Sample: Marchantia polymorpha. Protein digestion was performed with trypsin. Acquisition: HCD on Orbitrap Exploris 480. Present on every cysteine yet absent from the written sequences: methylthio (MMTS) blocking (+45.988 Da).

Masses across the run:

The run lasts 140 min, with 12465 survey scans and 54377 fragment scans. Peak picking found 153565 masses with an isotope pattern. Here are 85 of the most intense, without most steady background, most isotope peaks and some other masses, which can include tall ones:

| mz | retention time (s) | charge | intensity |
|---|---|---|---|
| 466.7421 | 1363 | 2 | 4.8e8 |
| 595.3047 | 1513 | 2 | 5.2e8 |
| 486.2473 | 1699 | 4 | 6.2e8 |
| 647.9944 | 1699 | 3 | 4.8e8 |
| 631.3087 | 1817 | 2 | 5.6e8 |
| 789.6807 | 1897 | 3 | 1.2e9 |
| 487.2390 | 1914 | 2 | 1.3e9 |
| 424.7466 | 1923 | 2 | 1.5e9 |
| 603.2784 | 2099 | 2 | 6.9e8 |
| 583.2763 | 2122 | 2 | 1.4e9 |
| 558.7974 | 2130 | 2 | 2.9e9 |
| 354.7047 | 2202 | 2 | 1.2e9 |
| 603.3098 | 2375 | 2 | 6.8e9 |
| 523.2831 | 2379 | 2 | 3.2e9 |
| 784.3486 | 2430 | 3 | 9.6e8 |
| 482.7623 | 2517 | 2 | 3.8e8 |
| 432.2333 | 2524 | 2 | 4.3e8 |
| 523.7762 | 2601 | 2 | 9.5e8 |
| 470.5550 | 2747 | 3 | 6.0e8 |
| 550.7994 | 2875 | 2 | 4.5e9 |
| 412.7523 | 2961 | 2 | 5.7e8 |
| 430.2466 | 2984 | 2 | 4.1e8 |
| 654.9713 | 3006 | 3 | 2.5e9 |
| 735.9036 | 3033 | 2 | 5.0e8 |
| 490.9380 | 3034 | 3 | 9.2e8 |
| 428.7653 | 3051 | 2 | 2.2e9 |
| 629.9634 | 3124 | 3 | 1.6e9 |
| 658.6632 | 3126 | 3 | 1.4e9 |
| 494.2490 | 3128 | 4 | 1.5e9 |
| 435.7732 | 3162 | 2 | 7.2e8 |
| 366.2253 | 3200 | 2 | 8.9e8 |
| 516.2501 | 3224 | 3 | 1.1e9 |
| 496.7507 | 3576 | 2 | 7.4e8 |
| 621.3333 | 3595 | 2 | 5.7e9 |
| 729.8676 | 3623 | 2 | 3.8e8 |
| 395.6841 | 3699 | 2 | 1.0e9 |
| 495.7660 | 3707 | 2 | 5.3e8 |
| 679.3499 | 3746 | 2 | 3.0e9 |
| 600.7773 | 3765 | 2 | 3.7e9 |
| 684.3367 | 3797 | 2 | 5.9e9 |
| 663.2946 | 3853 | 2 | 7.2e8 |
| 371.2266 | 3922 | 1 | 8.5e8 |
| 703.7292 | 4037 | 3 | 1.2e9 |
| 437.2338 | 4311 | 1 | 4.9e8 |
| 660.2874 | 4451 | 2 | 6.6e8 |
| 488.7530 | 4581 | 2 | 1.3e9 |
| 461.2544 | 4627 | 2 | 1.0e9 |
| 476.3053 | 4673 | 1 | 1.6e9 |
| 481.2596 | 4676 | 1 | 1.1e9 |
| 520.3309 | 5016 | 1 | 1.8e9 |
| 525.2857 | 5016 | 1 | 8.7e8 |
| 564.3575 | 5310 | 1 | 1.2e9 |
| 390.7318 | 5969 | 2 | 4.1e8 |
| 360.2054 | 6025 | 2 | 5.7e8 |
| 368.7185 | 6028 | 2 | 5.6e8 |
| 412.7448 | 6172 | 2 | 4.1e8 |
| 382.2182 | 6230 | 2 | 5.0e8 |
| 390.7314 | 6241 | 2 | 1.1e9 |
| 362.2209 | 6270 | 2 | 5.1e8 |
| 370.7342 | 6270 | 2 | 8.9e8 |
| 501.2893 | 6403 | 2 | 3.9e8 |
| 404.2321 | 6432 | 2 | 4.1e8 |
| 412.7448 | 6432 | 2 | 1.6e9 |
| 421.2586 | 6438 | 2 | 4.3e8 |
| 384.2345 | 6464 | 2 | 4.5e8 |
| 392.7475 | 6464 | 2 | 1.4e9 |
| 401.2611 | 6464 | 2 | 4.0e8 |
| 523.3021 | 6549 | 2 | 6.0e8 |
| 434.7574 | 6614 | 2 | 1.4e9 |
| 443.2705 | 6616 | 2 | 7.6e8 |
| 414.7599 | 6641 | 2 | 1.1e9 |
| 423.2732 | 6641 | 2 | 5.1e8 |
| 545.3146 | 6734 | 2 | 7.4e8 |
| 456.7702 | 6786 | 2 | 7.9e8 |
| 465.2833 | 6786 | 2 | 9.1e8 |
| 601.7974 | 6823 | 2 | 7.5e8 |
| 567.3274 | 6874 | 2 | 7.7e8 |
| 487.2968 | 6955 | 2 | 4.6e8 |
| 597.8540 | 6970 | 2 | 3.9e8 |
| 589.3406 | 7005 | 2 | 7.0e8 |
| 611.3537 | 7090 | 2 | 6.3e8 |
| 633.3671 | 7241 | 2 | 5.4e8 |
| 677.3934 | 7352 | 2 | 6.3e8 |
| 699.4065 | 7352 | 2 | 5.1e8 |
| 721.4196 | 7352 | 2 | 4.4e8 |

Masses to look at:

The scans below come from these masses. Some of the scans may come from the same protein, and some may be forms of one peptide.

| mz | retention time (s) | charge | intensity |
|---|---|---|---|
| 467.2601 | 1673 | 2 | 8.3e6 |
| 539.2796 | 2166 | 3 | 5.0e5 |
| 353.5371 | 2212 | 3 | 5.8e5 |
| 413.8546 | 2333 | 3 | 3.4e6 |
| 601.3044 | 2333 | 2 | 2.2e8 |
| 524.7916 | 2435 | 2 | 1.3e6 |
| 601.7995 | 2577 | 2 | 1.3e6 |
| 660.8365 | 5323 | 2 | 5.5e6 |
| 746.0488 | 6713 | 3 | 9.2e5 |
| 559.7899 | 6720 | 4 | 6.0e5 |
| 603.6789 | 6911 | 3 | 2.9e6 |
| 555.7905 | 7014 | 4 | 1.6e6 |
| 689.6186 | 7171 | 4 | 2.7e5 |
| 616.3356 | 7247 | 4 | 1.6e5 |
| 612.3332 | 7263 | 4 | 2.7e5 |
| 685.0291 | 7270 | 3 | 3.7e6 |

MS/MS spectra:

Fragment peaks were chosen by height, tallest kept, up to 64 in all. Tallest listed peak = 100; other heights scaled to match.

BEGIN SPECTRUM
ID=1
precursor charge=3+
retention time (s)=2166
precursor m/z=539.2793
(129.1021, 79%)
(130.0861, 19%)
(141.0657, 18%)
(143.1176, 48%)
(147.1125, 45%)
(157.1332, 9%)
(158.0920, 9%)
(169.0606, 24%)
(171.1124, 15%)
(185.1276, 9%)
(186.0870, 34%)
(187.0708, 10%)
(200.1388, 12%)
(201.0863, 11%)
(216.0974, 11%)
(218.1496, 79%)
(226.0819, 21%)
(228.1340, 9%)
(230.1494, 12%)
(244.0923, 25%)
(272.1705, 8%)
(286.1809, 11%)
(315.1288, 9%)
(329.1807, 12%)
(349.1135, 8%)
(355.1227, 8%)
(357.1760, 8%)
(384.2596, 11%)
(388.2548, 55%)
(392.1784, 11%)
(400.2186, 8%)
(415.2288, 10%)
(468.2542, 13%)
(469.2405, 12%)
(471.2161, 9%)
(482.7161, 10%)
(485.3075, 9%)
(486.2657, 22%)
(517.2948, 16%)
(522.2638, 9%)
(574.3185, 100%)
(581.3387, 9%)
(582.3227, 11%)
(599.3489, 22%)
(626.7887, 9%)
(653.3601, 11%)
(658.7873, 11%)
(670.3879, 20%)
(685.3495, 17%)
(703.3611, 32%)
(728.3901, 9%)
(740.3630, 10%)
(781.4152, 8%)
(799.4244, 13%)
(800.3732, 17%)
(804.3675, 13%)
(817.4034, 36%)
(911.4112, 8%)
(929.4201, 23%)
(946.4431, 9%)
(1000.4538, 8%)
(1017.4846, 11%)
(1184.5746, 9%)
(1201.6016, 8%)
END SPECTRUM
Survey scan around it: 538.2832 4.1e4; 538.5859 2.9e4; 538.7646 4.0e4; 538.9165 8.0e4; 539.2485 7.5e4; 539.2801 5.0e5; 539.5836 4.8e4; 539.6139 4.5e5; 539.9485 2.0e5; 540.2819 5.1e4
Best hit: ANTKALAENEGEGIAK
Conf.: confident, 99%
Alternative assignments: none in contention
Protein: Dihydrolipoyl dehydrogenase (AXG93_369s1030, A0A176VSI1)
Fragment assignments: 147.1125 = y1+ | 218.1496 = y2+ | 388.2548 = y4+ | 517.2948 = y5+ | 574.3185 = y6+ | 703.3611 = y7+ | 817.4034 = y8+ | 946.4431 = y9+ | 1017.4846 = y10+ | 1201.6016 = y12+ | 186.0870 = b2+ | 415.2288 = b4+ | 486.2657 = b5+ | 599.3489 = b6+ | 670.3879 = b7+ | 799.4244 = b8+ | 400.2186 = b8++ | 129.1021 = y1-H2O+ | 130.0861 = y1-NH3+ | 200.1388 = y2-H2O+ | 685.3495 = y7-H2O+ | 800.3732 = y8-NH3+ | 929.4201 = y9-NH3+ | 1000.4538 = y10-NH3+ | 1184.5746 = y12-NH3+ | 169.0606 = b2-NH3+ | 468.2542 = b5-H2O+ | 469.2405 = b5-NH3+ | 581.3387 = b6-H2O+ | 582.3227 = b6-NH3+ | 653.3601 = b7-NH3+ | 781.4152 = b8-H2O+ | 158.0920 = a2+ | 143.1176 = internal GI-CO | 157.1332 = internal AL-CO | 171.1124 = internal GI | 185.1276 = internal AL | 187.0708 = internal EG | 201.0863 = internal AE | 216.0974 = internal NT | 226.0819 = internal EN-H2O | 230.1494 = internal TK | 244.0923 = internal EN | 315.1288 = internal AEN | 357.1760 = internal GEGI | 384.2596 = internal KALA

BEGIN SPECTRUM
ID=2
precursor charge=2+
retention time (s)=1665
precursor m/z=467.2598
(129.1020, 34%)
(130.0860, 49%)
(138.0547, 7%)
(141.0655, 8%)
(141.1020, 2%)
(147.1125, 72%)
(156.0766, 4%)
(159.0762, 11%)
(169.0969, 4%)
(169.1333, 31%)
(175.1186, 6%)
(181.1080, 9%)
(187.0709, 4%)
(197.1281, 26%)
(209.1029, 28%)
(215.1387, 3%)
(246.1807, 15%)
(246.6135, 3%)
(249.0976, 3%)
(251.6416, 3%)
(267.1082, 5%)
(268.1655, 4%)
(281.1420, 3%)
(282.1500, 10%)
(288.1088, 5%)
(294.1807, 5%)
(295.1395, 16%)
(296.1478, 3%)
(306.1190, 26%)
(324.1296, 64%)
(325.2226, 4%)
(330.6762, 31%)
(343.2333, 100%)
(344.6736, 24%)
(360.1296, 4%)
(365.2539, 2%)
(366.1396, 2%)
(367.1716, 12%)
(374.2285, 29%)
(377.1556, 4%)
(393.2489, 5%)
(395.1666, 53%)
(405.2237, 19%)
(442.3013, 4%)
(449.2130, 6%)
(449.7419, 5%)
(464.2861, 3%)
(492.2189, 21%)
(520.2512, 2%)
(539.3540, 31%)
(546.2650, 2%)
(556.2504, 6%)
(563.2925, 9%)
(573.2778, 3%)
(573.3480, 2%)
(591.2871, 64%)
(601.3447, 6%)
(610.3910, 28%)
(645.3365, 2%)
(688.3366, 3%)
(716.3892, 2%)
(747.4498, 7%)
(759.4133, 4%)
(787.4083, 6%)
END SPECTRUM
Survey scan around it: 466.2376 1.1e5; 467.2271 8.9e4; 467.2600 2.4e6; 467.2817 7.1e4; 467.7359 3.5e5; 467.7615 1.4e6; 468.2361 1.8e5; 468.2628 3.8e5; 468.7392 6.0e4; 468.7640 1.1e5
Best hit: GEHAPVPVK
Conf.: confident, 99%
Alternative assignments: none in contention
Protein: Dihydrolipoyl dehydrogenase (AXG93_369s1030, A0A176VSI1)
Fragment assignments: 147.1125 = y1+ | 246.1807 = y2+ | 343.2333 = y3+ | 442.3013 = y4+ | 539.3540 = y5+ | 610.3910 = y6+ | 747.4498 = y7+ | 374.2285 = y7++ | 187.0709 = b2+ | 324.1296 = b3+ | 395.1666 = b4+ | 492.2189 = b5+ | 246.6135 = b5++ | 591.2871 = b6+ | 296.1478 = b6++ | 688.3366 = b7+ | 344.6736 = b7++ | 787.4083 = b8+ | 129.1020 = y1-H2O+ | 130.0860 = y1-NH3+ | 325.2226 = y3-H2O+ | 306.1190 = b3-H2O+ | 377.1556 = b4-H2O+ | 573.2778 = b6-H2O+ | 159.0762 = a2+ | 367.1716 = a4+ | 563.2925 = a6+ | 759.4133 = a8+ | 141.1020 = internal AP-CO | 169.0969 = internal AP | 169.1333 = internal PV-CO | 181.1080 = internal HA-CO | 197.1281 = internal PV | 209.1029 = internal HA | 249.0976 = internal EH-H2O | 267.1082 = internal EH | 268.1655 = internal APV | 294.1807 = internal PVP | 393.2489 = internal PVPV | 405.2237 = internal HAPV

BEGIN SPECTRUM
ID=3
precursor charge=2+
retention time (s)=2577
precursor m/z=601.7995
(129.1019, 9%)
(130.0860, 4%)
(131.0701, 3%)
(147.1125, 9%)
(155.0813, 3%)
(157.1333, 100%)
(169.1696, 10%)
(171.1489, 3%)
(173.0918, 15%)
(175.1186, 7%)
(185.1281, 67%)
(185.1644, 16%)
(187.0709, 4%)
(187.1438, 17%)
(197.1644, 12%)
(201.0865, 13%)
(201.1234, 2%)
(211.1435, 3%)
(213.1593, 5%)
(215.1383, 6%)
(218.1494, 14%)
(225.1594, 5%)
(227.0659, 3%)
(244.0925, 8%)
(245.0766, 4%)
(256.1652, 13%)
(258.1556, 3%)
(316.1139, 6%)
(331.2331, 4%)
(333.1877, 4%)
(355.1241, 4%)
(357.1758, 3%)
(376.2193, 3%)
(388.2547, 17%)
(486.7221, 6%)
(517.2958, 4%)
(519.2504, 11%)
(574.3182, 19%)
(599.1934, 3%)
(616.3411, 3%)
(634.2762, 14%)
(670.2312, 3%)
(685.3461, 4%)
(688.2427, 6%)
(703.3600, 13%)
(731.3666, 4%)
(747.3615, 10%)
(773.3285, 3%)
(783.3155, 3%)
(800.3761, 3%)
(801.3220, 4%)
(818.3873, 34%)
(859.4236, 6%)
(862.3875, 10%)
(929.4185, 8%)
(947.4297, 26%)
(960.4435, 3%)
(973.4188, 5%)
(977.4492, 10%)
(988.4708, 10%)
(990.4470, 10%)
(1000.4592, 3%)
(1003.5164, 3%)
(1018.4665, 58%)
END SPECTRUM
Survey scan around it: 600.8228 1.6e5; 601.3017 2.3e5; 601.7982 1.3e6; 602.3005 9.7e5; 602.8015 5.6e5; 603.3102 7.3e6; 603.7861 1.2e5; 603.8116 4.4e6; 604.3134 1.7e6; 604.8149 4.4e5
Relative to scan 1, the neutral mass is about 413.23 Da lighter. Shared peaks include that scan's y1+, y2+, y4+, y5+, y6+ and y7+.
Best hit: ALAEN[+0.9840]EGEGIAK
Conf.: confident, 99%
Alternative assignments: none in contention
Protein: Dihydrolipoyl dehydrogenase (AXG93_369s1030, A0A176VSI1)
Fragment assignments: 147.1125 = y1+ | 218.1494 = y2+ | 331.2331 = y3+ | 388.2547 = y4+ | 517.2958 = y5+ | 574.3182 = y6+ | 703.3600 = y7+ | 818.3873 = y8+ | 947.4297 = y9+ | 1018.4665 = y10+ | 185.1281 = b2+ | 256.1652 = b3+ | 129.1019 = y1-H2O+ | 130.0860 = y1-NH3+ | 201.1234 = y2-NH3+ | 685.3461 = y7-H2O+ | 800.3761 = y8-H2O+ | 929.4185 = y9-H2O+ | 1000.4592 = y10-H2O+ | 157.1333 = a2+ | 173.0918 = internal AE-CO | 187.0709 = internal EG | 201.0865 = internal AE | 227.0659 = internal EN[+0.9840]-H2O | 244.0925 = internal GEG | 245.0766 = internal EN[+0.9840] | 316.1139 = internal AEN[+0.9840] | 357.1758 = internal GEGI

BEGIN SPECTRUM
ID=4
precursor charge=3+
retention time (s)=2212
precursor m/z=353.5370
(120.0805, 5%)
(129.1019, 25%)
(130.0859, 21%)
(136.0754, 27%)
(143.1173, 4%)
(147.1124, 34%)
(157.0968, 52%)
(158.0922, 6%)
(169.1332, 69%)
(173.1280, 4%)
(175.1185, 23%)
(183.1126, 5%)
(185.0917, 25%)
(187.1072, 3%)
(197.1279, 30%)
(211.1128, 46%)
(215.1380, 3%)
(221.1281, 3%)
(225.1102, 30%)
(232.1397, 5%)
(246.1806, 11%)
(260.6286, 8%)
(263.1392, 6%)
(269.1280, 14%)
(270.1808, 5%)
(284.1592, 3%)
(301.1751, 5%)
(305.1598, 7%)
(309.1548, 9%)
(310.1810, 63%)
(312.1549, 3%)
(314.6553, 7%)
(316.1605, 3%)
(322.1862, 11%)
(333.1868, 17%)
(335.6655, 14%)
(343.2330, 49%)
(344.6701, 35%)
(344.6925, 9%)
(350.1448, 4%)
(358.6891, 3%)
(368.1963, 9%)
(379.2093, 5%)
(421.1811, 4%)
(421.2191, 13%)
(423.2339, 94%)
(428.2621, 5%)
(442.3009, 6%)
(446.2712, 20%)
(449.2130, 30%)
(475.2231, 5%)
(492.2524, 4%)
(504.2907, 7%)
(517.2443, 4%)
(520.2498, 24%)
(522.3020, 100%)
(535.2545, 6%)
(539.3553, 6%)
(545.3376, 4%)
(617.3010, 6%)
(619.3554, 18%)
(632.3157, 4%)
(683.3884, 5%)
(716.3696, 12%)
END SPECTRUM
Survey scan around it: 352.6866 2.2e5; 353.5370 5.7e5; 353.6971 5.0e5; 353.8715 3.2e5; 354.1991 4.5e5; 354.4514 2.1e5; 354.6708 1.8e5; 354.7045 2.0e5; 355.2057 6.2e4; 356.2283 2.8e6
Compared with scan 2, this peptide measures about 125.08 Da heavier. Recurring here: that scan's y1+, y2+, y3+, y4+ and y5+. Shifted by that mass, divided by the ion's charge: that scan's b2+ to 312.1549 (b3+ here), b3+ to 449.2130 (b4+ here), b4+ to 520.2498 (b5+ here), b5+ to 617.3010 (b6+ here), b5++ to 309.1548 (b6++ here).
Best hit: [+26.0157]-VGEHAPVPVK
Conf.: leaning, 80%
Alternative assignments: other (doubtful, 20%)
Protein: Dihydrolipoyl dehydrogenase (AXG93_369s1030, A0A176VSI1), if the peptide is right
Fragment assignments: 147.1124 = y1+ | 246.1806 = y2+ | 343.2330 = y3+ | 442.3009 = y4+ | 539.3553 = y5+ | 270.1808 = y5++ | 183.1126 = b2+ | 312.1549 = b3+ | 449.2130 = b4+ | 225.1102 = b4++ | 520.2498 = b5+ | 260.6286 = b5++ | 617.3010 = b6+ | 309.1548 = b6++ | 716.3696 = b7+ | 358.6891 = b7++ | 129.1019 = y1-H2O+ | 130.0859 = y1-NH3+ | 284.1592 = a3+ | 421.2191 = a4+ | 492.2524 = a5+

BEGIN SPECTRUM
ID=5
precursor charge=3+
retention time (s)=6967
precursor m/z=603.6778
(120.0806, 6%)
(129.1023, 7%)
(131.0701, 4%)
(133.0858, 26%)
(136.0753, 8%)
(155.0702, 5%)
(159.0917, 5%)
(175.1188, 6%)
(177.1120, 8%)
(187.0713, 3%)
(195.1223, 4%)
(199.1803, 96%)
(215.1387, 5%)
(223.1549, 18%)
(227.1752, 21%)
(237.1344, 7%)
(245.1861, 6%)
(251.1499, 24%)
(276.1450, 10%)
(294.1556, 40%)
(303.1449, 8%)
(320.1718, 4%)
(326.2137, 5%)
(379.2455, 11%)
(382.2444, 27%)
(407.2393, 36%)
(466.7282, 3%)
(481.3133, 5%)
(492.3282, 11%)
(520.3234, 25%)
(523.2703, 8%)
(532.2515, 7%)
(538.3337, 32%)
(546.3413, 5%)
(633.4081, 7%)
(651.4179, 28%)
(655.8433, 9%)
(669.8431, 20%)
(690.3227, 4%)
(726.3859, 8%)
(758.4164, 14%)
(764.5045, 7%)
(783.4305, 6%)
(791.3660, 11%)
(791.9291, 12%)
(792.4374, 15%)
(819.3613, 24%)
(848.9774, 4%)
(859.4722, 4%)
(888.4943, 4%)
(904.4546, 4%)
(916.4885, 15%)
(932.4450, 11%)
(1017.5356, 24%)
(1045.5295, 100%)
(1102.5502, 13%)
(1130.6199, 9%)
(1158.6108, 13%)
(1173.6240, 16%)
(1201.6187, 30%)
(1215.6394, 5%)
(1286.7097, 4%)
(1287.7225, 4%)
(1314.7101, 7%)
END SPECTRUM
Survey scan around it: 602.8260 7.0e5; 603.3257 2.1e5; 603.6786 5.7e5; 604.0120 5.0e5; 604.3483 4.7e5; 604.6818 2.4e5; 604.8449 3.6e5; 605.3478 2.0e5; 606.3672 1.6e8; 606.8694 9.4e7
Best hit: LIYRPDTGEILGVHIL
Conf.: confident, 99%
Alternative assignments: none in contention
Protein: Dihydrolipoyl dehydrogenase (AXG93_369s1030, A0A176VSI1)
Fragment assignments: 245.1861 = y2+ | 382.2444 = y3+ | 481.3133 = y4+ | 538.3337 = y5+ | 651.4179 = y6+ | 326.2137 = y6++ | 764.5045 = y7+ | 791.9291 = y14++ | 227.1752 = b2+ | 546.3413 = b4+ | 758.4164 = b6+ | 859.4722 = b7+ | 916.4885 = b8+ | 1045.5295 = b9+ | 523.2703 = b9++ | 1158.6108 = b10+ | 199.1803 = a2+ | 888.4943 = a8+ | 1017.5356 = a9+ | 1130.6199 = a10+ | 187.0713 = internal GE | 223.1549 = internal HI-CO | 237.1344 = internal VH | 251.1499 = internal HI | 294.1556 = internal GVH | 320.1718 = internal YR | 407.2393 = internal LGVH | 532.2515 = internal YRPD | 136.0753 = Imm-Y | 792.4374 = y14++ isotope

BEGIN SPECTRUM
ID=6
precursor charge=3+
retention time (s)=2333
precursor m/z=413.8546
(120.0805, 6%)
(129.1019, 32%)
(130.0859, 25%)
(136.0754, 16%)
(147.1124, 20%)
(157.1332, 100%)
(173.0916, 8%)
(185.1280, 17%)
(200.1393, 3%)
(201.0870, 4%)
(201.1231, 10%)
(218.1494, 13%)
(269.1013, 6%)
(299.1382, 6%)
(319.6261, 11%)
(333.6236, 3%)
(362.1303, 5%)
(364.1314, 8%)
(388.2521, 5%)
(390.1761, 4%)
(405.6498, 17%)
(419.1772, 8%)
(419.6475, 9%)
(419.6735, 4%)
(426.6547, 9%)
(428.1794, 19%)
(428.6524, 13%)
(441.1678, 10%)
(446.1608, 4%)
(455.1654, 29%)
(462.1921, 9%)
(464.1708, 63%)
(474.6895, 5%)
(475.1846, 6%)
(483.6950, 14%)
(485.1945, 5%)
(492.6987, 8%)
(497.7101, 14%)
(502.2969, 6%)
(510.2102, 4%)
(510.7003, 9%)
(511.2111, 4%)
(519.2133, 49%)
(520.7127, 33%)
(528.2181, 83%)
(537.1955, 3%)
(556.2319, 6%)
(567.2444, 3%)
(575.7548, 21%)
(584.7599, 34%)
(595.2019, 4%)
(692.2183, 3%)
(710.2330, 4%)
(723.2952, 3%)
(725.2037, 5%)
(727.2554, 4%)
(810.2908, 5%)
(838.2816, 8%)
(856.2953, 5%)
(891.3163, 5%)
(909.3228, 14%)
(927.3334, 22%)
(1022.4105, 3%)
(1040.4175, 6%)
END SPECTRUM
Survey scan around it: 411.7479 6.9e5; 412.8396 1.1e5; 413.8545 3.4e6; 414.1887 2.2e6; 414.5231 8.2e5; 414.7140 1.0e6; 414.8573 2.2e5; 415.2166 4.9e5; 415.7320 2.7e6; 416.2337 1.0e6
Compared with scan 3, this peptide measures about 36.96 Da heavier. The peaks in common include that scan's b2+, y1+, y2+ and y4+.
Best hit: ALAENEGEGIAK, carrying a calcium ion in place of two protons (+37.947 Da) at an undetermined site
Conf.: fairly confident, 90%
Alternative assignments: none in contention
Protein: Dihydrolipoyl dehydrogenase (AXG93_369s1030, A0A176VSI1)
Fragment assignments: 147.1124 = y1+ | 218.1494 = y2+ | 388.2521 = y4+ | 428.1794 = y8++ | 492.6987 = y9++ | 528.2181 = y10++ | 584.7599 = y11++ | 390.1761 = y11+++ | 185.1280 = b2+ | 909.3228 = b9+ | 1022.4105 = b10+ | 129.1019 = y1-H2O+ | 130.0859 = y1-NH3+ | 200.1393 = y2-H2O+ | 201.1231 = y2-NH3+ | 723.2952 = y7-H2O+ | 419.1772 = y8-H2O++ | 483.6950 = y9-H2O++ | 519.2133 = y10-H2O++ | 575.7548 = y11-H2O++ | 891.3163 = b9-H2O+ | 157.1332 = a2+ | 173.0916 = internal AE-CO | 201.0870 = internal AE

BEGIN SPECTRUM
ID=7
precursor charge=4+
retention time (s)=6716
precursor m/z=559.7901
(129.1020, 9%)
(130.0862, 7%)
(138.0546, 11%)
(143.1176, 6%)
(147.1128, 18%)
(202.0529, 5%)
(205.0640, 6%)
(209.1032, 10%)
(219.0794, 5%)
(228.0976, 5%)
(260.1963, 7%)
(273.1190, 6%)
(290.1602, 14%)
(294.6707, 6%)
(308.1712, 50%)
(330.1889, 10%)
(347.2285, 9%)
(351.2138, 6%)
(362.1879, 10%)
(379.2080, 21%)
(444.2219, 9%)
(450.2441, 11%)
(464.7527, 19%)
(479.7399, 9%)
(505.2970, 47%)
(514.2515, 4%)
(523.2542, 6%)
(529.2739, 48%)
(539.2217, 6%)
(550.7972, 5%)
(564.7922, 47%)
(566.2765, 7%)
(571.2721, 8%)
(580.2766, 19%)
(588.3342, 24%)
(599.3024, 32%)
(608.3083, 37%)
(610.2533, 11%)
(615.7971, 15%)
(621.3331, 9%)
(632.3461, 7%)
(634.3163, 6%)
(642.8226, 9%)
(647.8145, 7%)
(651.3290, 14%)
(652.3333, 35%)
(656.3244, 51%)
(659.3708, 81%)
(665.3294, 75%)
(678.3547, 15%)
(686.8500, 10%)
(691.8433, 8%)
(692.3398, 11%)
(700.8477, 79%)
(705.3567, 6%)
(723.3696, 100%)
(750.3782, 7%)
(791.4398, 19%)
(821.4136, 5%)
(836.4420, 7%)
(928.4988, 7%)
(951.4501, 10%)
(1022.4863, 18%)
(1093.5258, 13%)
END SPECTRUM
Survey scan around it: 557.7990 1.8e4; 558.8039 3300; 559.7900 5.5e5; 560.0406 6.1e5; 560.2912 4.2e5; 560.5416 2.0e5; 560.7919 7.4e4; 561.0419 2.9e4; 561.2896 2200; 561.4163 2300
Best hit: GLHAADLIHEASNAIAM[+15.9949]GTSIK
Conf.: confident, 99%
Alternative assignments: none in contention
Protein: Dihydrolipoyl dehydrogenase (AXG93_369s1030, A0A176VSI1)
Fragment assignments: 147.1128 = y1+ | 260.1963 = y2+ | 347.2285 = y3+ | 505.2970 = y5+ | 652.3333 = y6+ | 723.3696 = y7+ | 362.1879 = y7++ | 308.1712 = b3+ | 379.2080 = b4+ | 450.2441 = b5+ | 678.3547 = b7+ | 791.4398 = b8+ | 928.4988 = b9+ | 464.7527 = b9++ | 529.2739 = b10++ | 564.7922 = b11++ | 608.3083 = b12++ | 665.3294 = b13++ | 700.8477 = b14++ | 129.1020 = y1-H2O+ | 130.0862 = y1-NH3+ | 588.3342 = y6-CH4SO+ | 634.3163 = y6-H2O+ | 659.3708 = y7-CH4SO+ | 705.3567 = y7-H2O+ | 330.1889 = y7-CH4SO++ | 290.1602 = b3-H2O+ | 599.3024 = b12-H2O++ | 656.3244 = b13-H2O++ | 691.8433 = b14-H2O++ | 692.3398 = b14-NH3++ | 143.1176 = a2+ | 351.2138 = a4+ | 205.0640 = internal M[+15.9949]G | 209.1032 = internal HA | 219.0794 = internal AM[+15.9949] | 273.1190 = internal ASN

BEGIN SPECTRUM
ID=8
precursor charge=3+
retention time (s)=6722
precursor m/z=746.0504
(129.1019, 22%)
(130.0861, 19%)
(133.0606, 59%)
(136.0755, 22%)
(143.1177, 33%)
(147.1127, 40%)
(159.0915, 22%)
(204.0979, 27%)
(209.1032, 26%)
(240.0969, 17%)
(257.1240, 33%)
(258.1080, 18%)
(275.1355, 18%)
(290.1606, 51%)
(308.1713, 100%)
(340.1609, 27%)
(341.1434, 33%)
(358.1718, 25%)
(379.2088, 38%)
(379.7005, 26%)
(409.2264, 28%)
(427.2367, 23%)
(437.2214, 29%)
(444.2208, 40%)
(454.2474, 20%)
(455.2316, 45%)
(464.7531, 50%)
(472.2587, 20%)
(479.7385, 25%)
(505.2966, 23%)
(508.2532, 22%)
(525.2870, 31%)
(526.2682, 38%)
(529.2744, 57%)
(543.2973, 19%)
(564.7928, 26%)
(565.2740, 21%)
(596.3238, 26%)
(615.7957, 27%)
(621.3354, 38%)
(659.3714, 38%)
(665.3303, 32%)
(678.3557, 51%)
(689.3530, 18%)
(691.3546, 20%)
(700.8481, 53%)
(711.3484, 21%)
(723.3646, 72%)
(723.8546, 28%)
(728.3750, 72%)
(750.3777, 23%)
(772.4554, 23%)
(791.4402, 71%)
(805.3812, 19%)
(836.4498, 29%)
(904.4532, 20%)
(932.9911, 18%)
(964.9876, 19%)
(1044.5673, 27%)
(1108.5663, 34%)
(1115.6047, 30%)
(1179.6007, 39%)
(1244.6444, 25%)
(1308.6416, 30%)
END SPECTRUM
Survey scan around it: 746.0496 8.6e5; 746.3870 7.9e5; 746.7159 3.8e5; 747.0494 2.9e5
Same neutral mass as scan 7, in a different charge state and at about the same time. Shared peaks include that scan's b9++, b10++, b11++, b13++, b14++, y1+, y5+ and y7+.
Best hit: GLHAADLIHEASNAIAM[+15.9949]GTSIK
Conf.: confident, 99%
Alternative assignments: none in contention
Protein: Dihydrolipoyl dehydrogenase (AXG93_369s1030, A0A176VSI1)
Fragment assignments: 147.1127 = y1+ | 505.2966 = y5+ | 723.3646 = y7+ | 836.4498 = y8+ | 454.2474 = y9++ | 1108.5663 = y11+ | 1179.6007 = y12+ | 1308.6416 = y13+ | 964.9876 = y19++ | 689.3530 = y20+++ | 308.1713 = b3+ | 379.2088 = b4+ | 565.2740 = b6+ | 678.3557 = b7+ | 791.4402 = b8+ | 464.7531 = b9++ | 529.2744 = b10++ | 564.7928 = b11++ | 665.3303 = b13++ | 700.8481 = b14++ | 129.1019 = y1-H2O+ | 130.0861 = y1-NH3+ | 659.3714 = y7-CH4SO+ | 772.4554 = y8-CH4SO+ | 1044.5673 = y11-CH4SO+ | 1115.6047 = y12-CH4SO+ | 1244.6444 = y13-CH4SO+ | 932.9911 = y19-CH4SO++ | 290.1606 = b3-H2O+ | 143.1177 = a2+ | 209.1032 = internal HA | 258.1080 = internal AAD

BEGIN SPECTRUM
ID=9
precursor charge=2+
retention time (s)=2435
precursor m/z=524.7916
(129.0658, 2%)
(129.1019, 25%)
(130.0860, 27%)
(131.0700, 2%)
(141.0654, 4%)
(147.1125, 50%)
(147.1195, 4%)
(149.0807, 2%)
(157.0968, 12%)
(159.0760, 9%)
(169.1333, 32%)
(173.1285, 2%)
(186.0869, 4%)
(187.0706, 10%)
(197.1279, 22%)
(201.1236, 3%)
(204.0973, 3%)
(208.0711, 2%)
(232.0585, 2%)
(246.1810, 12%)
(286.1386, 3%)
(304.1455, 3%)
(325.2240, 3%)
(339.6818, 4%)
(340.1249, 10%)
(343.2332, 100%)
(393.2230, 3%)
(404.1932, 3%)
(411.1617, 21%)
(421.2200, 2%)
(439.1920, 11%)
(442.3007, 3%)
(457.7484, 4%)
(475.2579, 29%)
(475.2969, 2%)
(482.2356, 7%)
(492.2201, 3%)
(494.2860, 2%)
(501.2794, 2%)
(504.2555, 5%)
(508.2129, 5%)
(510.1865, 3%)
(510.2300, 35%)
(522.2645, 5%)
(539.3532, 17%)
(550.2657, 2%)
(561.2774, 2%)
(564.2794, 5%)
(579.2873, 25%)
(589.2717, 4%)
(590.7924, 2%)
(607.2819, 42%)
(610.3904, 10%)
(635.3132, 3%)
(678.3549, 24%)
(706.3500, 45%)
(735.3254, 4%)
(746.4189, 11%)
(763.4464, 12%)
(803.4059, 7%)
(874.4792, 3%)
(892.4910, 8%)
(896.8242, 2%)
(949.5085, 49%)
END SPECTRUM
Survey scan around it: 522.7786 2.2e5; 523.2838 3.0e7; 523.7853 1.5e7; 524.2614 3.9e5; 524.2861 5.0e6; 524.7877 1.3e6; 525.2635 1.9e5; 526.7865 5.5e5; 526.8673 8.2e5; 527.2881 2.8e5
Against scan 2, the neutral mass is about 115.06 Da heavier. The peaks in common include that scan's y1+, y2+, y3+, y4+, y5+ and y6+. Moved by the same mass, divided by the ion's charge: that scan's b3+ to 439.1920 (b4+ here), b4+ to 510.2300 (b5+ here), b5+ to 607.2819 (b6+ here), b5++ to 304.1455 (b6++ here), b6+ to 706.3500 (b7+ here).
Best hit: VGEH[+15.9949]APVPVK
Conf.: fairly confident, 90%
Alternative assignments: none in contention
Protein: Dihydrolipoyl dehydrogenase (AXG93_369s1030, A0A176VSI1)
Fragment assignments: 147.1125 = y1+ | 246.1810 = y2+ | 343.2332 = y3+ | 442.3007 = y4+ | 539.3532 = y5+ | 610.3904 = y6+ | 763.4464 = y7+ | 892.4910 = y8+ | 949.5085 = y9+ | 475.2579 = y9++ | 157.0968 = b2+ | 286.1386 = b3+ | 439.1920 = b4+ | 510.2300 = b5+ | 607.2819 = b6+ | 304.1455 = b6++ | 706.3500 = b7+ | 803.4059 = b8+ | 130.0860 = y1-NH3+ | 325.2240 = y3-H2O+ | 746.4189 = y7-NH3+ | 874.4792 = y8-H2O+ | 492.2201 = b5-H2O+ | 589.2717 = b6-H2O+ | 129.1019 = a2+ | 482.2356 = a5+ | 579.2873 = a6+ | 678.3549 = a7+ | 159.0760 = internal GE-CO | 169.1333 = internal PV-CO | 187.0706 = internal GE | 197.1279 = internal PV | 340.1249 = internal GEH[+15.9949] | 411.1617 = internal GEH[+15.9949]A | 421.2200 = internal H[+15.9949]APV

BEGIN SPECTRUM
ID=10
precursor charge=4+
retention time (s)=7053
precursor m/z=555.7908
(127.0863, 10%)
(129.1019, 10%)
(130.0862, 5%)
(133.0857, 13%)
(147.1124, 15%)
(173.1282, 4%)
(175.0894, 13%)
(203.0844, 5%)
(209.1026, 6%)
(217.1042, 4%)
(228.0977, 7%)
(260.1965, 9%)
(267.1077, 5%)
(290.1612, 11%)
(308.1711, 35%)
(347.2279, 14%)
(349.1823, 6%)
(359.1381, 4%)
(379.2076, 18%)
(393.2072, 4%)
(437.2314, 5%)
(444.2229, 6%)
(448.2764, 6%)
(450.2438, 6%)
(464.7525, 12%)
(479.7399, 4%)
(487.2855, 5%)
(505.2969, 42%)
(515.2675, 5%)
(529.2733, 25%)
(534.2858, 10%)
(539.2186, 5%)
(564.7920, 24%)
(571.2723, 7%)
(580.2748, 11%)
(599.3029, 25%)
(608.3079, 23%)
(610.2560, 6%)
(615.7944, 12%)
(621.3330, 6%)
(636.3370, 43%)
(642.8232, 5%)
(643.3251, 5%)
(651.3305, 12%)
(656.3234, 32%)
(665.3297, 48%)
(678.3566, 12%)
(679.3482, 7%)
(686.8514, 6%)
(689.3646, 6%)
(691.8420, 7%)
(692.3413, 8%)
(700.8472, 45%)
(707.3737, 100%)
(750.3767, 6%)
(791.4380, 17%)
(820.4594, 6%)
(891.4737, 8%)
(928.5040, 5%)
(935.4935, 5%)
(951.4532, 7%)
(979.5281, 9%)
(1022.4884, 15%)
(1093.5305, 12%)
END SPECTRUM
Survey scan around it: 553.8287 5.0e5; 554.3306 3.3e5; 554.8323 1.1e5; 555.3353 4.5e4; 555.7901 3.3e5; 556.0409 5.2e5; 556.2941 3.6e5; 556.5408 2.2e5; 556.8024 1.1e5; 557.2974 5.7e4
Relative to scan 8, this peptide measures about 16.00 Da lighter. Recurring here: scan 8's b8+, b9++, b10++, b11++, b13++, b14++, y1+ and y5+. Shifted by that mass: scan 8's y7+ to 707.3737, y8+ to 820.4594.
Best hit: GLHAADLIHEASNAIAMGTSIK
Conf.: confident, 99%
Alternative assignments: none in contention
Protein: Dihydrolipoyl dehydrogenase (AXG93_369s1030, A0A176VSI1)
Fragment assignments: 147.1124 = y1+ | 260.1965 = y2+ | 347.2279 = y3+ | 448.2764 = y4+ | 505.2969 = y5+ | 636.3370 = y6+ | 707.3737 = y7+ | 820.4594 = y8+ | 308.1711 = b3+ | 379.2076 = b4+ | 450.2438 = b5+ | 678.3566 = b7+ | 791.4380 = b8+ | 928.5040 = b9+ | 464.7525 = b9++ | 529.2733 = b10++ | 564.7920 = b11++ | 608.3079 = b12++ | 665.3297 = b13++ | 700.8472 = b14++ | 129.1019 = y1-H2O+ | 130.0862 = y1-NH3+ | 487.2855 = y5-H2O+ | 689.3646 = y7-H2O+ | 290.1612 = b3-H2O+ | 599.3029 = b12-H2O++ | 656.3234 = b13-H2O++ | 691.8420 = b14-H2O++ | 692.3413 = b14-NH3++ | 175.0894 = internal AM-CO | 203.0844 = internal AM | 209.1026 = internal HA | 267.1077 = internal HE

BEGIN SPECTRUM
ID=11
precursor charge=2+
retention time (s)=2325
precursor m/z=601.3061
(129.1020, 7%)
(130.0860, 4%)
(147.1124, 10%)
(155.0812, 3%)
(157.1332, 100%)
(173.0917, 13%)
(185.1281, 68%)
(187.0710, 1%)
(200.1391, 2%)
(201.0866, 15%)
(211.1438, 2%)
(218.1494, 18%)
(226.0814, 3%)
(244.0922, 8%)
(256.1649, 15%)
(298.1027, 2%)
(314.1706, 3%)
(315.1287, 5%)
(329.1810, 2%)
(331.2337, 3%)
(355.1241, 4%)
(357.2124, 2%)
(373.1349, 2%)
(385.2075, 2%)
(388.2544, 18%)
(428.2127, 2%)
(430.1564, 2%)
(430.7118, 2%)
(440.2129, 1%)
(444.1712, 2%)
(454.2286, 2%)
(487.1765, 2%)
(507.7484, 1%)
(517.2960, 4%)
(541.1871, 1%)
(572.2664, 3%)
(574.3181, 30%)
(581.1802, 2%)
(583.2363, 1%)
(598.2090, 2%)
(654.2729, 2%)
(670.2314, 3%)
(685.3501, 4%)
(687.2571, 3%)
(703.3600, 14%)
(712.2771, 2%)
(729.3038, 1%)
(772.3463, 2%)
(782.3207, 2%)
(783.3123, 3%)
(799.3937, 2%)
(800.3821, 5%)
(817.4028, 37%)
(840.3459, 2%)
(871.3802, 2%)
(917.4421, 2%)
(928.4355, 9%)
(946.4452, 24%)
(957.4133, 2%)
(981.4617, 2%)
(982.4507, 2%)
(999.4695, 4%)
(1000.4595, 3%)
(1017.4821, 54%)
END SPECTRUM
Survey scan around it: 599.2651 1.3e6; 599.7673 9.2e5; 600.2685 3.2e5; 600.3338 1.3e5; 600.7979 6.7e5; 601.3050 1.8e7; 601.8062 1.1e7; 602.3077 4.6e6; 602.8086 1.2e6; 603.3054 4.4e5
Against scan 3, the neutral mass is about 0.99 Da lighter. The peaks in common include scan 3's b3+, y1+, y2+, y3+, y4+, y5+, y6+ and y7+. Moved by the same mass: that scan's y8+ to 817.4028, y9+ to 946.4452, y10+ to 1017.4821.
Best hit: ALAENEGEGIAK
Conf.: confident, 99%
Alternative assignments: none in contention
Protein: Dihydrolipoyl dehydrogenase (AXG93_369s1030, A0A176VSI1)
Fragment assignments: 147.1124 = y1+ | 218.1494 = y2+ | 331.2337 = y3+ | 388.2544 = y4+ | 517.2960 = y5+ | 574.3181 = y6+ | 703.3600 = y7+ | 817.4028 = y8+ | 946.4452 = y9+ | 1017.4821 = y10+ | 185.1281 = b2+ | 256.1649 = b3+ | 385.2075 = b4+ | 871.3802 = b9+ | 129.1020 = y1-H2O+ | 130.0860 = y1-NH3+ | 200.1391 = y2-H2O+ | 685.3501 = y7-H2O+ | 799.3937 = y8-H2O+ | 800.3821 = y8-NH3+ | 928.4355 = y9-H2O+ | 999.4695 = y10-H2O+ | 1000.4595 = y10-NH3+ | 157.1332 = a2+ | 357.2124 = a4+ | 173.0917 = internal AE-CO | 187.0710 = internal EG | 201.0866 = internal AE | 226.0814 = internal EN-H2O | 244.0922 = internal EN | 314.1706 = internal LAE | 315.1287 = internal AEN | 355.1241 = internal ENE-H2O | 373.1349 = internal ENE | 428.2127 = internal LAEN | 430.1564 = internal ENEG | 444.1712 = internal AENE

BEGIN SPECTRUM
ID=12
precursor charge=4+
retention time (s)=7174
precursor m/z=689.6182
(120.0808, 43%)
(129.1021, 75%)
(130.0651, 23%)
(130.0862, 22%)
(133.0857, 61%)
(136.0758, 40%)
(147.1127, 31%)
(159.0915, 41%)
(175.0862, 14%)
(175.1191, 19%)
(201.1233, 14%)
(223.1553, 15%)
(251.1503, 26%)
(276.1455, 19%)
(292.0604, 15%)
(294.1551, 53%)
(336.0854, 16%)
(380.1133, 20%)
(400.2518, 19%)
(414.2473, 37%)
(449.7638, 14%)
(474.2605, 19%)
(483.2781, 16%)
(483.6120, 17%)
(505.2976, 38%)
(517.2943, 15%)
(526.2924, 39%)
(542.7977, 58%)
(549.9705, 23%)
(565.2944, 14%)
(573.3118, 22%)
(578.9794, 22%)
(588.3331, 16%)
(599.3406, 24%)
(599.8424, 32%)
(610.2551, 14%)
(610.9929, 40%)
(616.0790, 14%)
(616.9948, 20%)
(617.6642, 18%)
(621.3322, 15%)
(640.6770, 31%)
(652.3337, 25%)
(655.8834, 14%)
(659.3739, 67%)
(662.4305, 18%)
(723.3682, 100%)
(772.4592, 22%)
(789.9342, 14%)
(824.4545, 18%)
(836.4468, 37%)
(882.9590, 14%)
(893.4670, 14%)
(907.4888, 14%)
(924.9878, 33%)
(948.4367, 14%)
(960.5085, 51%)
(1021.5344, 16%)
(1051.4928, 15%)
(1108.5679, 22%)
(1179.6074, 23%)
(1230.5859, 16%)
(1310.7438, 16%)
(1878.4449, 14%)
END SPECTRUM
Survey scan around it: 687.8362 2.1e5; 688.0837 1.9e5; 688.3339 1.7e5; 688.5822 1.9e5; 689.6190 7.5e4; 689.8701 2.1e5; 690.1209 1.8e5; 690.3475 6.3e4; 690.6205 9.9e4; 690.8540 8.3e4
Against scan 7, the neutral mass is about 519.31 Da heavier. Shared peaks include scan 7's y1+, y5+, y6+ and y7+. Moved by the same mass, divided by the ion's charge: that scan's b8+ to 1310.7438 (b13+ here), b11++ to 824.4545 (b16++ here), b13++ to 924.9878 (b18++ here), b14++ to 960.5085 (b19++ here).
Best hit: GVHILGLHAADLIHEASNAIAM[+15.9949]GTSIK
Conf.: confident, 99%
Alternative assignments: none in contention
Protein: Dihydrolipoyl dehydrogenase (AXG93_369s1030, A0A176VSI1)
Fragment assignments: 147.1127 = y1+ | 505.2976 = y5+ | 652.3337 = y6+ | 723.3682 = y7+ | 836.4468 = y8+ | 907.4888 = y9+ | 1021.5344 = y10+ | 1108.5679 = y11+ | 1179.6074 = y12+ | 294.1551 = b3+ | 414.2473 = b8++ | 449.7638 = b9++ | 542.7977 = b11++ | 599.3406 = b12++ | 1310.7438 = b13+ | 655.8834 = b13++ | 483.2781 = b14+++ | 526.2924 = b15+++ | 824.4545 = b16++ | 549.9705 = b16+++ | 578.9794 = b17+++ | 924.9878 = b18++ | 616.9948 = b18+++ | 960.5085 = b19++ | 640.6770 = b19+++ | 130.0862 = y1-NH3+ | 588.3331 = y6-CH4SO+ | 659.3739 = y7-CH4SO+ | 772.4592 = y8-CH4SO+ | 276.1455 = b3-H2O+ | 129.1021 = a2+ | 201.1233 = internal SI | 223.1553 = internal HI-CO | 251.1503 = internal HI | 483.6120 = b14+++ isotope | 599.8424 = b12++ isotope

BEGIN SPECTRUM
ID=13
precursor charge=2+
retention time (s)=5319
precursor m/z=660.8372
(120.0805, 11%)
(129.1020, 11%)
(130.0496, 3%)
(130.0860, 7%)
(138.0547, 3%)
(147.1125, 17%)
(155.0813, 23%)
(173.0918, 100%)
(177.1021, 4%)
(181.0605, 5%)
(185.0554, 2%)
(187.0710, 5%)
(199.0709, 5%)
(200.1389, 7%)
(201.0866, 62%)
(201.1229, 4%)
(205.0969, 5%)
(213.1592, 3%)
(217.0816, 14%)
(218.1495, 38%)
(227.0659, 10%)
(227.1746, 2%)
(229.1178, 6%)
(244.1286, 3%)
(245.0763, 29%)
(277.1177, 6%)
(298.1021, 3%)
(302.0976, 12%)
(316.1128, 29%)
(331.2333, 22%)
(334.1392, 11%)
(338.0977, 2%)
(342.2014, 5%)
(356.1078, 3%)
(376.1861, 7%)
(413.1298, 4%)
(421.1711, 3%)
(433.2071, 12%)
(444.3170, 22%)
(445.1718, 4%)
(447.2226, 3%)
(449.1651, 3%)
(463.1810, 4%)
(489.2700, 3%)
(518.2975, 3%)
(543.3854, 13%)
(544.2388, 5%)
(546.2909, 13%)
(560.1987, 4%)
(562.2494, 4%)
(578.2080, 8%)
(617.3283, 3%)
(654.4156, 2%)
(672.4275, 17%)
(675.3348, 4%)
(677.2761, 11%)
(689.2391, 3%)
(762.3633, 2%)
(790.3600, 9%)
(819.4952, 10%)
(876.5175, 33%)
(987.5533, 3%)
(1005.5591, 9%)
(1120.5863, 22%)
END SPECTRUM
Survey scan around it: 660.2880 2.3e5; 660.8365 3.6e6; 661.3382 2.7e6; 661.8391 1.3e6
Best hit: AEDEGFEVLIAK
Conf.: confident, 99%
Alternative assignments: none in contention
Protein: Dihydrolipoyl dehydrogenase (AXG93_369s1030, A0A176VSI1)
Fragment assignments: 147.1125 = y1+ | 218.1495 = y2+ | 331.2333 = y3+ | 444.3170 = y4+ | 543.3854 = y5+ | 672.4275 = y6+ | 819.4952 = y7+ | 876.5175 = y8+ | 1005.5591 = y9+ | 1120.5863 = y10+ | 201.0866 = b2+ | 316.1128 = b3+ | 129.1020 = y1-H2O+ | 130.0860 = y1-NH3+ | 200.1389 = y2-H2O+ | 201.1229 = y2-NH3+ | 654.4156 = y6-H2O+ | 987.5533 = y9-H2O+ | 298.1021 = b3-H2O+ | 173.0918 = a2+ | 177.1021 = internal GF-CO | 187.0710 = internal EG | 205.0969 = internal GF | 213.1592 = internal VL | 217.0816 = internal ED-CO | 227.0659 = internal ED-H2O | 227.1746 = internal LI | 229.1178 = internal EV | 245.0763 = internal ED | 277.1177 = internal FE | 302.0976 = internal DEG | 334.1392 = internal EGF | 342.2014 = internal EVL | 376.1861 = internal FEV | 433.2071 = internal GFEV | 449.1651 = internal DEGF | 463.1810 = internal EGFE | 489.2700 = internal FEVL | 120.0805 = Imm-F

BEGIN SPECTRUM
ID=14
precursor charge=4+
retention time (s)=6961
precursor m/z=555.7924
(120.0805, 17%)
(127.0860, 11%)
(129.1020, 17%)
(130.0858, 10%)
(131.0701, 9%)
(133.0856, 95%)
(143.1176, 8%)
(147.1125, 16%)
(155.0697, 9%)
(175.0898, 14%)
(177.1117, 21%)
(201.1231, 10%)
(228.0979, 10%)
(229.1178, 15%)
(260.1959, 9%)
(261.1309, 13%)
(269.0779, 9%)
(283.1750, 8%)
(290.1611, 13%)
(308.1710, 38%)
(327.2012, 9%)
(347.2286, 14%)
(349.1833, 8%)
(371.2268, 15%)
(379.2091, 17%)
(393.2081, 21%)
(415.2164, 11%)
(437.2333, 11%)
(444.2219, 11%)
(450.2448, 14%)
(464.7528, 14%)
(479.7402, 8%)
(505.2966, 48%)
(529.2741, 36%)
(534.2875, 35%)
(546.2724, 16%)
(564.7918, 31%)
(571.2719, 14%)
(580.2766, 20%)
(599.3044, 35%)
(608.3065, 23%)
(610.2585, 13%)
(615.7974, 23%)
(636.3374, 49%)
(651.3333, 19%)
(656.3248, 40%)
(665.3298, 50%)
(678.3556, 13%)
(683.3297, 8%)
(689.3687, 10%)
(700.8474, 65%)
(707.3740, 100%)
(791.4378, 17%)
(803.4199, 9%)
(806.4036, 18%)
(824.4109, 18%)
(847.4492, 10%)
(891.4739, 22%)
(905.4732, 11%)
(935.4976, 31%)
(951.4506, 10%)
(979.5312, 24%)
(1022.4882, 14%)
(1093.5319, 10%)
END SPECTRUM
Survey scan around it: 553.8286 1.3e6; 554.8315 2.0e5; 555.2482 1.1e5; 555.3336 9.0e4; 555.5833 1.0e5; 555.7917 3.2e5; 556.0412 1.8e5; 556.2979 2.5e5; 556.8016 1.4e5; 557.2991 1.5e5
The same precursor as scan 10, but 2 min earlier. The peaks in common include that scan's b13++, b14++, y1+, y2+, y3+, y5+, y6+ and y7+.
Best hit: GLHAADLIHEASNAIAMGTSIK
Conf.: confident, 99%
Alternative assignments: none in contention
Protein: Dihydrolipoyl dehydrogenase (AXG93_369s1030, A0A176VSI1)
Fragment assignments: 147.1125 = y1+ | 260.1959 = y2+ | 347.2286 = y3+ | 505.2966 = y5+ | 636.3374 = y6+ | 707.3740 = y7+ | 308.1710 = b3+ | 379.2091 = b4+ | 450.2448 = b5+ | 678.3556 = b7+ | 791.4378 = b8+ | 464.7528 = b9++ | 529.2741 = b10++ | 564.7918 = b11++ | 608.3065 = b12++ | 665.3298 = b13++ | 700.8474 = b14++ | 129.1020 = y1-H2O+ | 130.0858 = y1-NH3+ | 689.3687 = y7-H2O+ | 290.1611 = b3-H2O+ | 599.3044 = b12-H2O++ | 656.3248 = b13-H2O++ | 143.1176 = a2+ | 201.1231 = internal SI | 229.1178 = internal DL

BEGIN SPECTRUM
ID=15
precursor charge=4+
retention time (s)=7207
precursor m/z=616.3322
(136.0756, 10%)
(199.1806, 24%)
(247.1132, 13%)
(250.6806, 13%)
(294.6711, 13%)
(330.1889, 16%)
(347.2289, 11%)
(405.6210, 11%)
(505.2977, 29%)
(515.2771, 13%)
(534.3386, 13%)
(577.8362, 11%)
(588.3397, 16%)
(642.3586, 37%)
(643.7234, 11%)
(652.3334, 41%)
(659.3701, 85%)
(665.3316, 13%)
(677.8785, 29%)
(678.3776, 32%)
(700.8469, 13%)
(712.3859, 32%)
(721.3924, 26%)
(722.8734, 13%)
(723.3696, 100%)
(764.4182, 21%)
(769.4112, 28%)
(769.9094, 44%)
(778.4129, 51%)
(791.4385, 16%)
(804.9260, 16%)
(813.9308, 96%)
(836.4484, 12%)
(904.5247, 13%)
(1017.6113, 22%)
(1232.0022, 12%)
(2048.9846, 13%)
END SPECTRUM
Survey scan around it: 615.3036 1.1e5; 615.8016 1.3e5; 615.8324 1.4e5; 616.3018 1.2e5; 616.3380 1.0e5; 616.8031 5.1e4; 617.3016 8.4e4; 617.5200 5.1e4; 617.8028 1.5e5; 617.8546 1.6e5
Against scan 7, the neutral mass is about 226.17 Da heavier. Shared peaks include scan 7's y3+, y5+, y6+ and y7+. Moved by the same mass, divided by the ion's charge: scan 7's b3+ to 534.3386 (b5+ here), b7+ to 904.5247 (b9+ here), b8+ to 1017.6113 (b10+ here), b9++ to 577.8362 (b11++ here), b10++ to 642.3586 (b12++ here).
Best hit: ILGLHAADLIHEASNAIAM[+15.9949]GTSIK
Conf.: confident, 99%
Alternative assignments: none in contention
Protein: Dihydrolipoyl dehydrogenase (AXG93_369s1030, A0A176VSI1)
Fragment assignments: 347.2289 = y3+ | 505.2977 = y5+ | 652.3334 = y6+ | 723.3696 = y7+ | 836.4484 = y8+ | 534.3386 = b5+ | 791.4385 = b8+ | 904.5247 = b9+ | 1017.6113 = b10+ | 577.8362 = b11++ | 642.3586 = b12++ | 677.8785 = b13++ | 721.3924 = b14++ | 778.4129 = b15++ | 813.9308 = b16++ | 659.3701 = y7-CH4SO+ | 712.3859 = b14-H2O++ | 769.4112 = b15-H2O++ | 804.9260 = b16-H2O++ | 199.1806 = a2+ | 678.3776 = b13++ isotope | 769.9094 = b15-H2O++ isotope

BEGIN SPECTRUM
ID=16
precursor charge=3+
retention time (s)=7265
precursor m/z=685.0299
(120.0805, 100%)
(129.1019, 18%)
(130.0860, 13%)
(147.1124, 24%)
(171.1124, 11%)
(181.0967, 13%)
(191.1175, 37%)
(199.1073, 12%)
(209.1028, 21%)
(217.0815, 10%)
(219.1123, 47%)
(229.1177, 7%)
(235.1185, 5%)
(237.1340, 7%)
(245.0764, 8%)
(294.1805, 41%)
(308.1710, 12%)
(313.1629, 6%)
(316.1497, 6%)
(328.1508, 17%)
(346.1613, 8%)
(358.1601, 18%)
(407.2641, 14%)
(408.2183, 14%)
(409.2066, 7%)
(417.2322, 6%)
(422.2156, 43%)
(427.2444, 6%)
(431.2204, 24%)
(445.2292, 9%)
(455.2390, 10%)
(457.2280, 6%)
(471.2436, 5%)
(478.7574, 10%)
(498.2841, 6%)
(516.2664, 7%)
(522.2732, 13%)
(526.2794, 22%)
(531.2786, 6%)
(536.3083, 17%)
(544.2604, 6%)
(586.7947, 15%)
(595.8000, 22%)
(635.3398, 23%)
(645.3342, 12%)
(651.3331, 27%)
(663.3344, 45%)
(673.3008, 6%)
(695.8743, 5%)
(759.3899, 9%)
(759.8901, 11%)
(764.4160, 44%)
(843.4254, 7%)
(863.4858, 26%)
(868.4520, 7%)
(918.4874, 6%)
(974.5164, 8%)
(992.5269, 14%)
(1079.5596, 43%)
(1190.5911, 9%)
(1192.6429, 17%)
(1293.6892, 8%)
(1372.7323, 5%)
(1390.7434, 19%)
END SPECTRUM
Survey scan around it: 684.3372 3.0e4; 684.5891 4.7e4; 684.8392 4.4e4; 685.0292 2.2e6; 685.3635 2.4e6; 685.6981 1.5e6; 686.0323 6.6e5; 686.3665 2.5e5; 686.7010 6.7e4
Best hit: FAVHAHPTLSEVLDELFK
Conf.: confident, 99%
Alternative assignments: none in contention
Protein: Dihydrolipoyl dehydrogenase (AXG93_369s1030, A0A176VSI1)
Fragment assignments: 147.1124 = y1+ | 294.1805 = y2+ | 407.2641 = y3+ | 536.3083 = y4+ | 651.3331 = y5+ | 764.4160 = y6+ | 863.4858 = y7+ | 992.5269 = y8+ | 1079.5596 = y9+ | 1192.6429 = y10+ | 1293.6892 = y11+ | 1390.7434 = y12+ | 695.8743 = y12++ | 868.4520 = y15++ | 219.1123 = b2+ | 455.2390 = b4+ | 526.2794 = b5+ | 663.3344 = b6+ | 431.2204 = b8++ | 974.5164 = b9+ | 531.2786 = b10++ | 1190.5911 = b11+ | 595.8000 = b11++ | 645.3342 = b12++ | 759.3899 = b14++ | 129.1019 = y1-H2O+ | 130.0860 = y1-NH3+ | 1372.7323 = y12-H2O+ | 843.4254 = b8-H2O+ | 422.2156 = b8-H2O++ | 478.7574 = b9-H2O++ | 522.2732 = b10-H2O++ | 586.7947 = b11-H2O++ | 191.1175 = a2+ | 427.2444 = a4+ | 498.2841 = a5+ | 635.3398 = a6+ | 171.1124 = internal AV | 181.0967 = internal PT-H2O | 199.1073 = internal PT | 209.1028 = internal HA | 217.0815 = internal SE | 229.1177 = internal EV | 235.1185 = internal HP | 237.1340 = internal VH | 245.0764 = internal DE | 308.1710 = internal AVH | 316.1497 = internal SEV | 346.1613 = internal HAH | 358.1601 = internal LDE | 445.2292 = internal VHAH | 457.2280 = internal EVLD | 471.2436 = internal LDEL | 120.0805 = Imm-F | 759.8901 = b14++ isotope

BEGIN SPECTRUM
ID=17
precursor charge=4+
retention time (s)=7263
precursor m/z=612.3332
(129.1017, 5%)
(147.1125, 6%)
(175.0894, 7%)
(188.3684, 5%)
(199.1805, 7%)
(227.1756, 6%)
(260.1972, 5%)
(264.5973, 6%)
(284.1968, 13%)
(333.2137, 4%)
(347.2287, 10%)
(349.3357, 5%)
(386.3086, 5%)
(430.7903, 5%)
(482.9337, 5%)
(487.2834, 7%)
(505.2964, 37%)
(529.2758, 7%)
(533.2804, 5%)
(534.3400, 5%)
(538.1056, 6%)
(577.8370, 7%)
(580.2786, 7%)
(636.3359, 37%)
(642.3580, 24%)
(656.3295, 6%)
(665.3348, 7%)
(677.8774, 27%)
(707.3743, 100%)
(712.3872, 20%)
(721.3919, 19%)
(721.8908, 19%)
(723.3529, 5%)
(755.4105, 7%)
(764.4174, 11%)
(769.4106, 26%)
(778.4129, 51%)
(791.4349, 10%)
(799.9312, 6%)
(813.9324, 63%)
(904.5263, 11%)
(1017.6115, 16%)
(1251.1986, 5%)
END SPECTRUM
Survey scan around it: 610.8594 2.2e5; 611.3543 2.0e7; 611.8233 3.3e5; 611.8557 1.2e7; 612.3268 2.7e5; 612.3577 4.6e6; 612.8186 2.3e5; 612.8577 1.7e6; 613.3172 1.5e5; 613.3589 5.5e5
Compared with scan 15, the neutral mass is about 16.00 Da lighter. Recurring here: that scan's b11++, b12++, b13++, b14++, b15++, b16++, y3+ and y5+. Shifted by that mass: that scan's y6+ to 636.3359, y7+ to 707.3743.
Best hit: ILGLHAADLIHEASNAIAMGTSIK
Conf.: confident, 99%
Alternative assignments: none in contention
Protein: Dihydrolipoyl dehydrogenase (AXG93_369s1030, A0A176VSI1)
Fragment assignments: 147.1125 = y1+ | 260.1972 = y2+ | 347.2287 = y3+ | 505.2964 = y5+ | 636.3359 = y6+ | 707.3743 = y7+ | 227.1756 = b2+ | 284.1968 = b3+ | 534.3400 = b5+ | 791.4349 = b8+ | 904.5263 = b9+ | 1017.6115 = b10+ | 577.8370 = b11++ | 642.3580 = b12++ | 677.8774 = b13++ | 721.3919 = b14++ | 778.4129 = b15++ | 813.9324 = b16++ | 129.1017 = y1-H2O+ | 487.2834 = y5-H2O+ | 712.3872 = b14-H2O++ | 769.4106 = b15-H2O++ | 199.1805 = a2+ | 721.8908 = b14++ isotope

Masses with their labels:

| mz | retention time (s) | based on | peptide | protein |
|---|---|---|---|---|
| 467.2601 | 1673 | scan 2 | GEHAPVPVK | Dihydrolipoyl dehydrogenase (A0A176VSI1) |
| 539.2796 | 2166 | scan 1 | ANTKALAENEGEGIAK | Dihydrolipoyl dehydrogenase (A0A176VSI1) |
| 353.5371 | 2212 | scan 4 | [+26.0157]-VGEHAPVPVK (uncertain) | Dihydrolipoyl dehydrogenase (A0A176VSI1), if the peptide is right |
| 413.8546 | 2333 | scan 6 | ALAENEGEGIAK with a calcium ion in place of two protons (+37.947 Da); the site is not settled | Dihydrolipoyl dehydrogenase (A0A176VSI1) |
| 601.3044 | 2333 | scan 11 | ALAENEGEGIAK | Dihydrolipoyl dehydrogenase (A0A176VSI1) |
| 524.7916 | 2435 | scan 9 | VGEH[+15.9949]APVPVK | Dihydrolipoyl dehydrogenase (A0A176VSI1) |
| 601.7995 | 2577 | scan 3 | ALAEN[+0.9840]EGEGIAK | Dihydrolipoyl dehydrogenase (A0A176VSI1) |
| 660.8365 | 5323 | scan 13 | AEDEGFEVLIAK | Dihydrolipoyl dehydrogenase (A0A176VSI1) |
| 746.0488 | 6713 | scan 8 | GLHAADLIHEASNAIAM[+15.9949]GTSIK | Dihydrolipoyl dehydrogenase (A0A176VSI1) |
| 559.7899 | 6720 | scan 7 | GLHAADLIHEASNAIAM[+15.9949]GTSIK | Dihydrolipoyl dehydrogenase (A0A176VSI1) |
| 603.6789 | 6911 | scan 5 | LIYRPDTGEILGVHIL | Dihydrolipoyl dehydrogenase (A0A176VSI1) |
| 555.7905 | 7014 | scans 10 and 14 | GLHAADLIHEASNAIAMGTSIK | Dihydrolipoyl dehydrogenase (A0A176VSI1) |
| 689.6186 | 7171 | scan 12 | GVHILGLHAADLIHEASNAIAM[+15.9949]GTSIK | Dihydrolipoyl dehydrogenase (A0A176VSI1) |
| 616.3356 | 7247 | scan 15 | ILGLHAADLIHEASNAIAM[+15.9949]GTSIK | Dihydrolipoyl dehydrogenase (A0A176VSI1) |
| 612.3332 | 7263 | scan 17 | ILGLHAADLIHEASNAIAMGTSIK | Dihydrolipoyl dehydrogenase (A0A176VSI1) |
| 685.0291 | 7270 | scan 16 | FAVHAHPTLSEVLDELFK | Dihydrolipoyl dehydrogenase (A0A176VSI1) |

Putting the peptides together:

- Scans 1, 2, 3, 5, 6, 7, 8, 9, 10, 11, 12, 13, 14, 15, 16 and 17: 10 peptides of Dihydrolipoyl dehydrogenase (AXG93_369s1030, A0A176VSI1). These scans cover residues 471-482, 487-540, 544-561 and 565-574 of its 580 residues. Scan 4 may belong here too.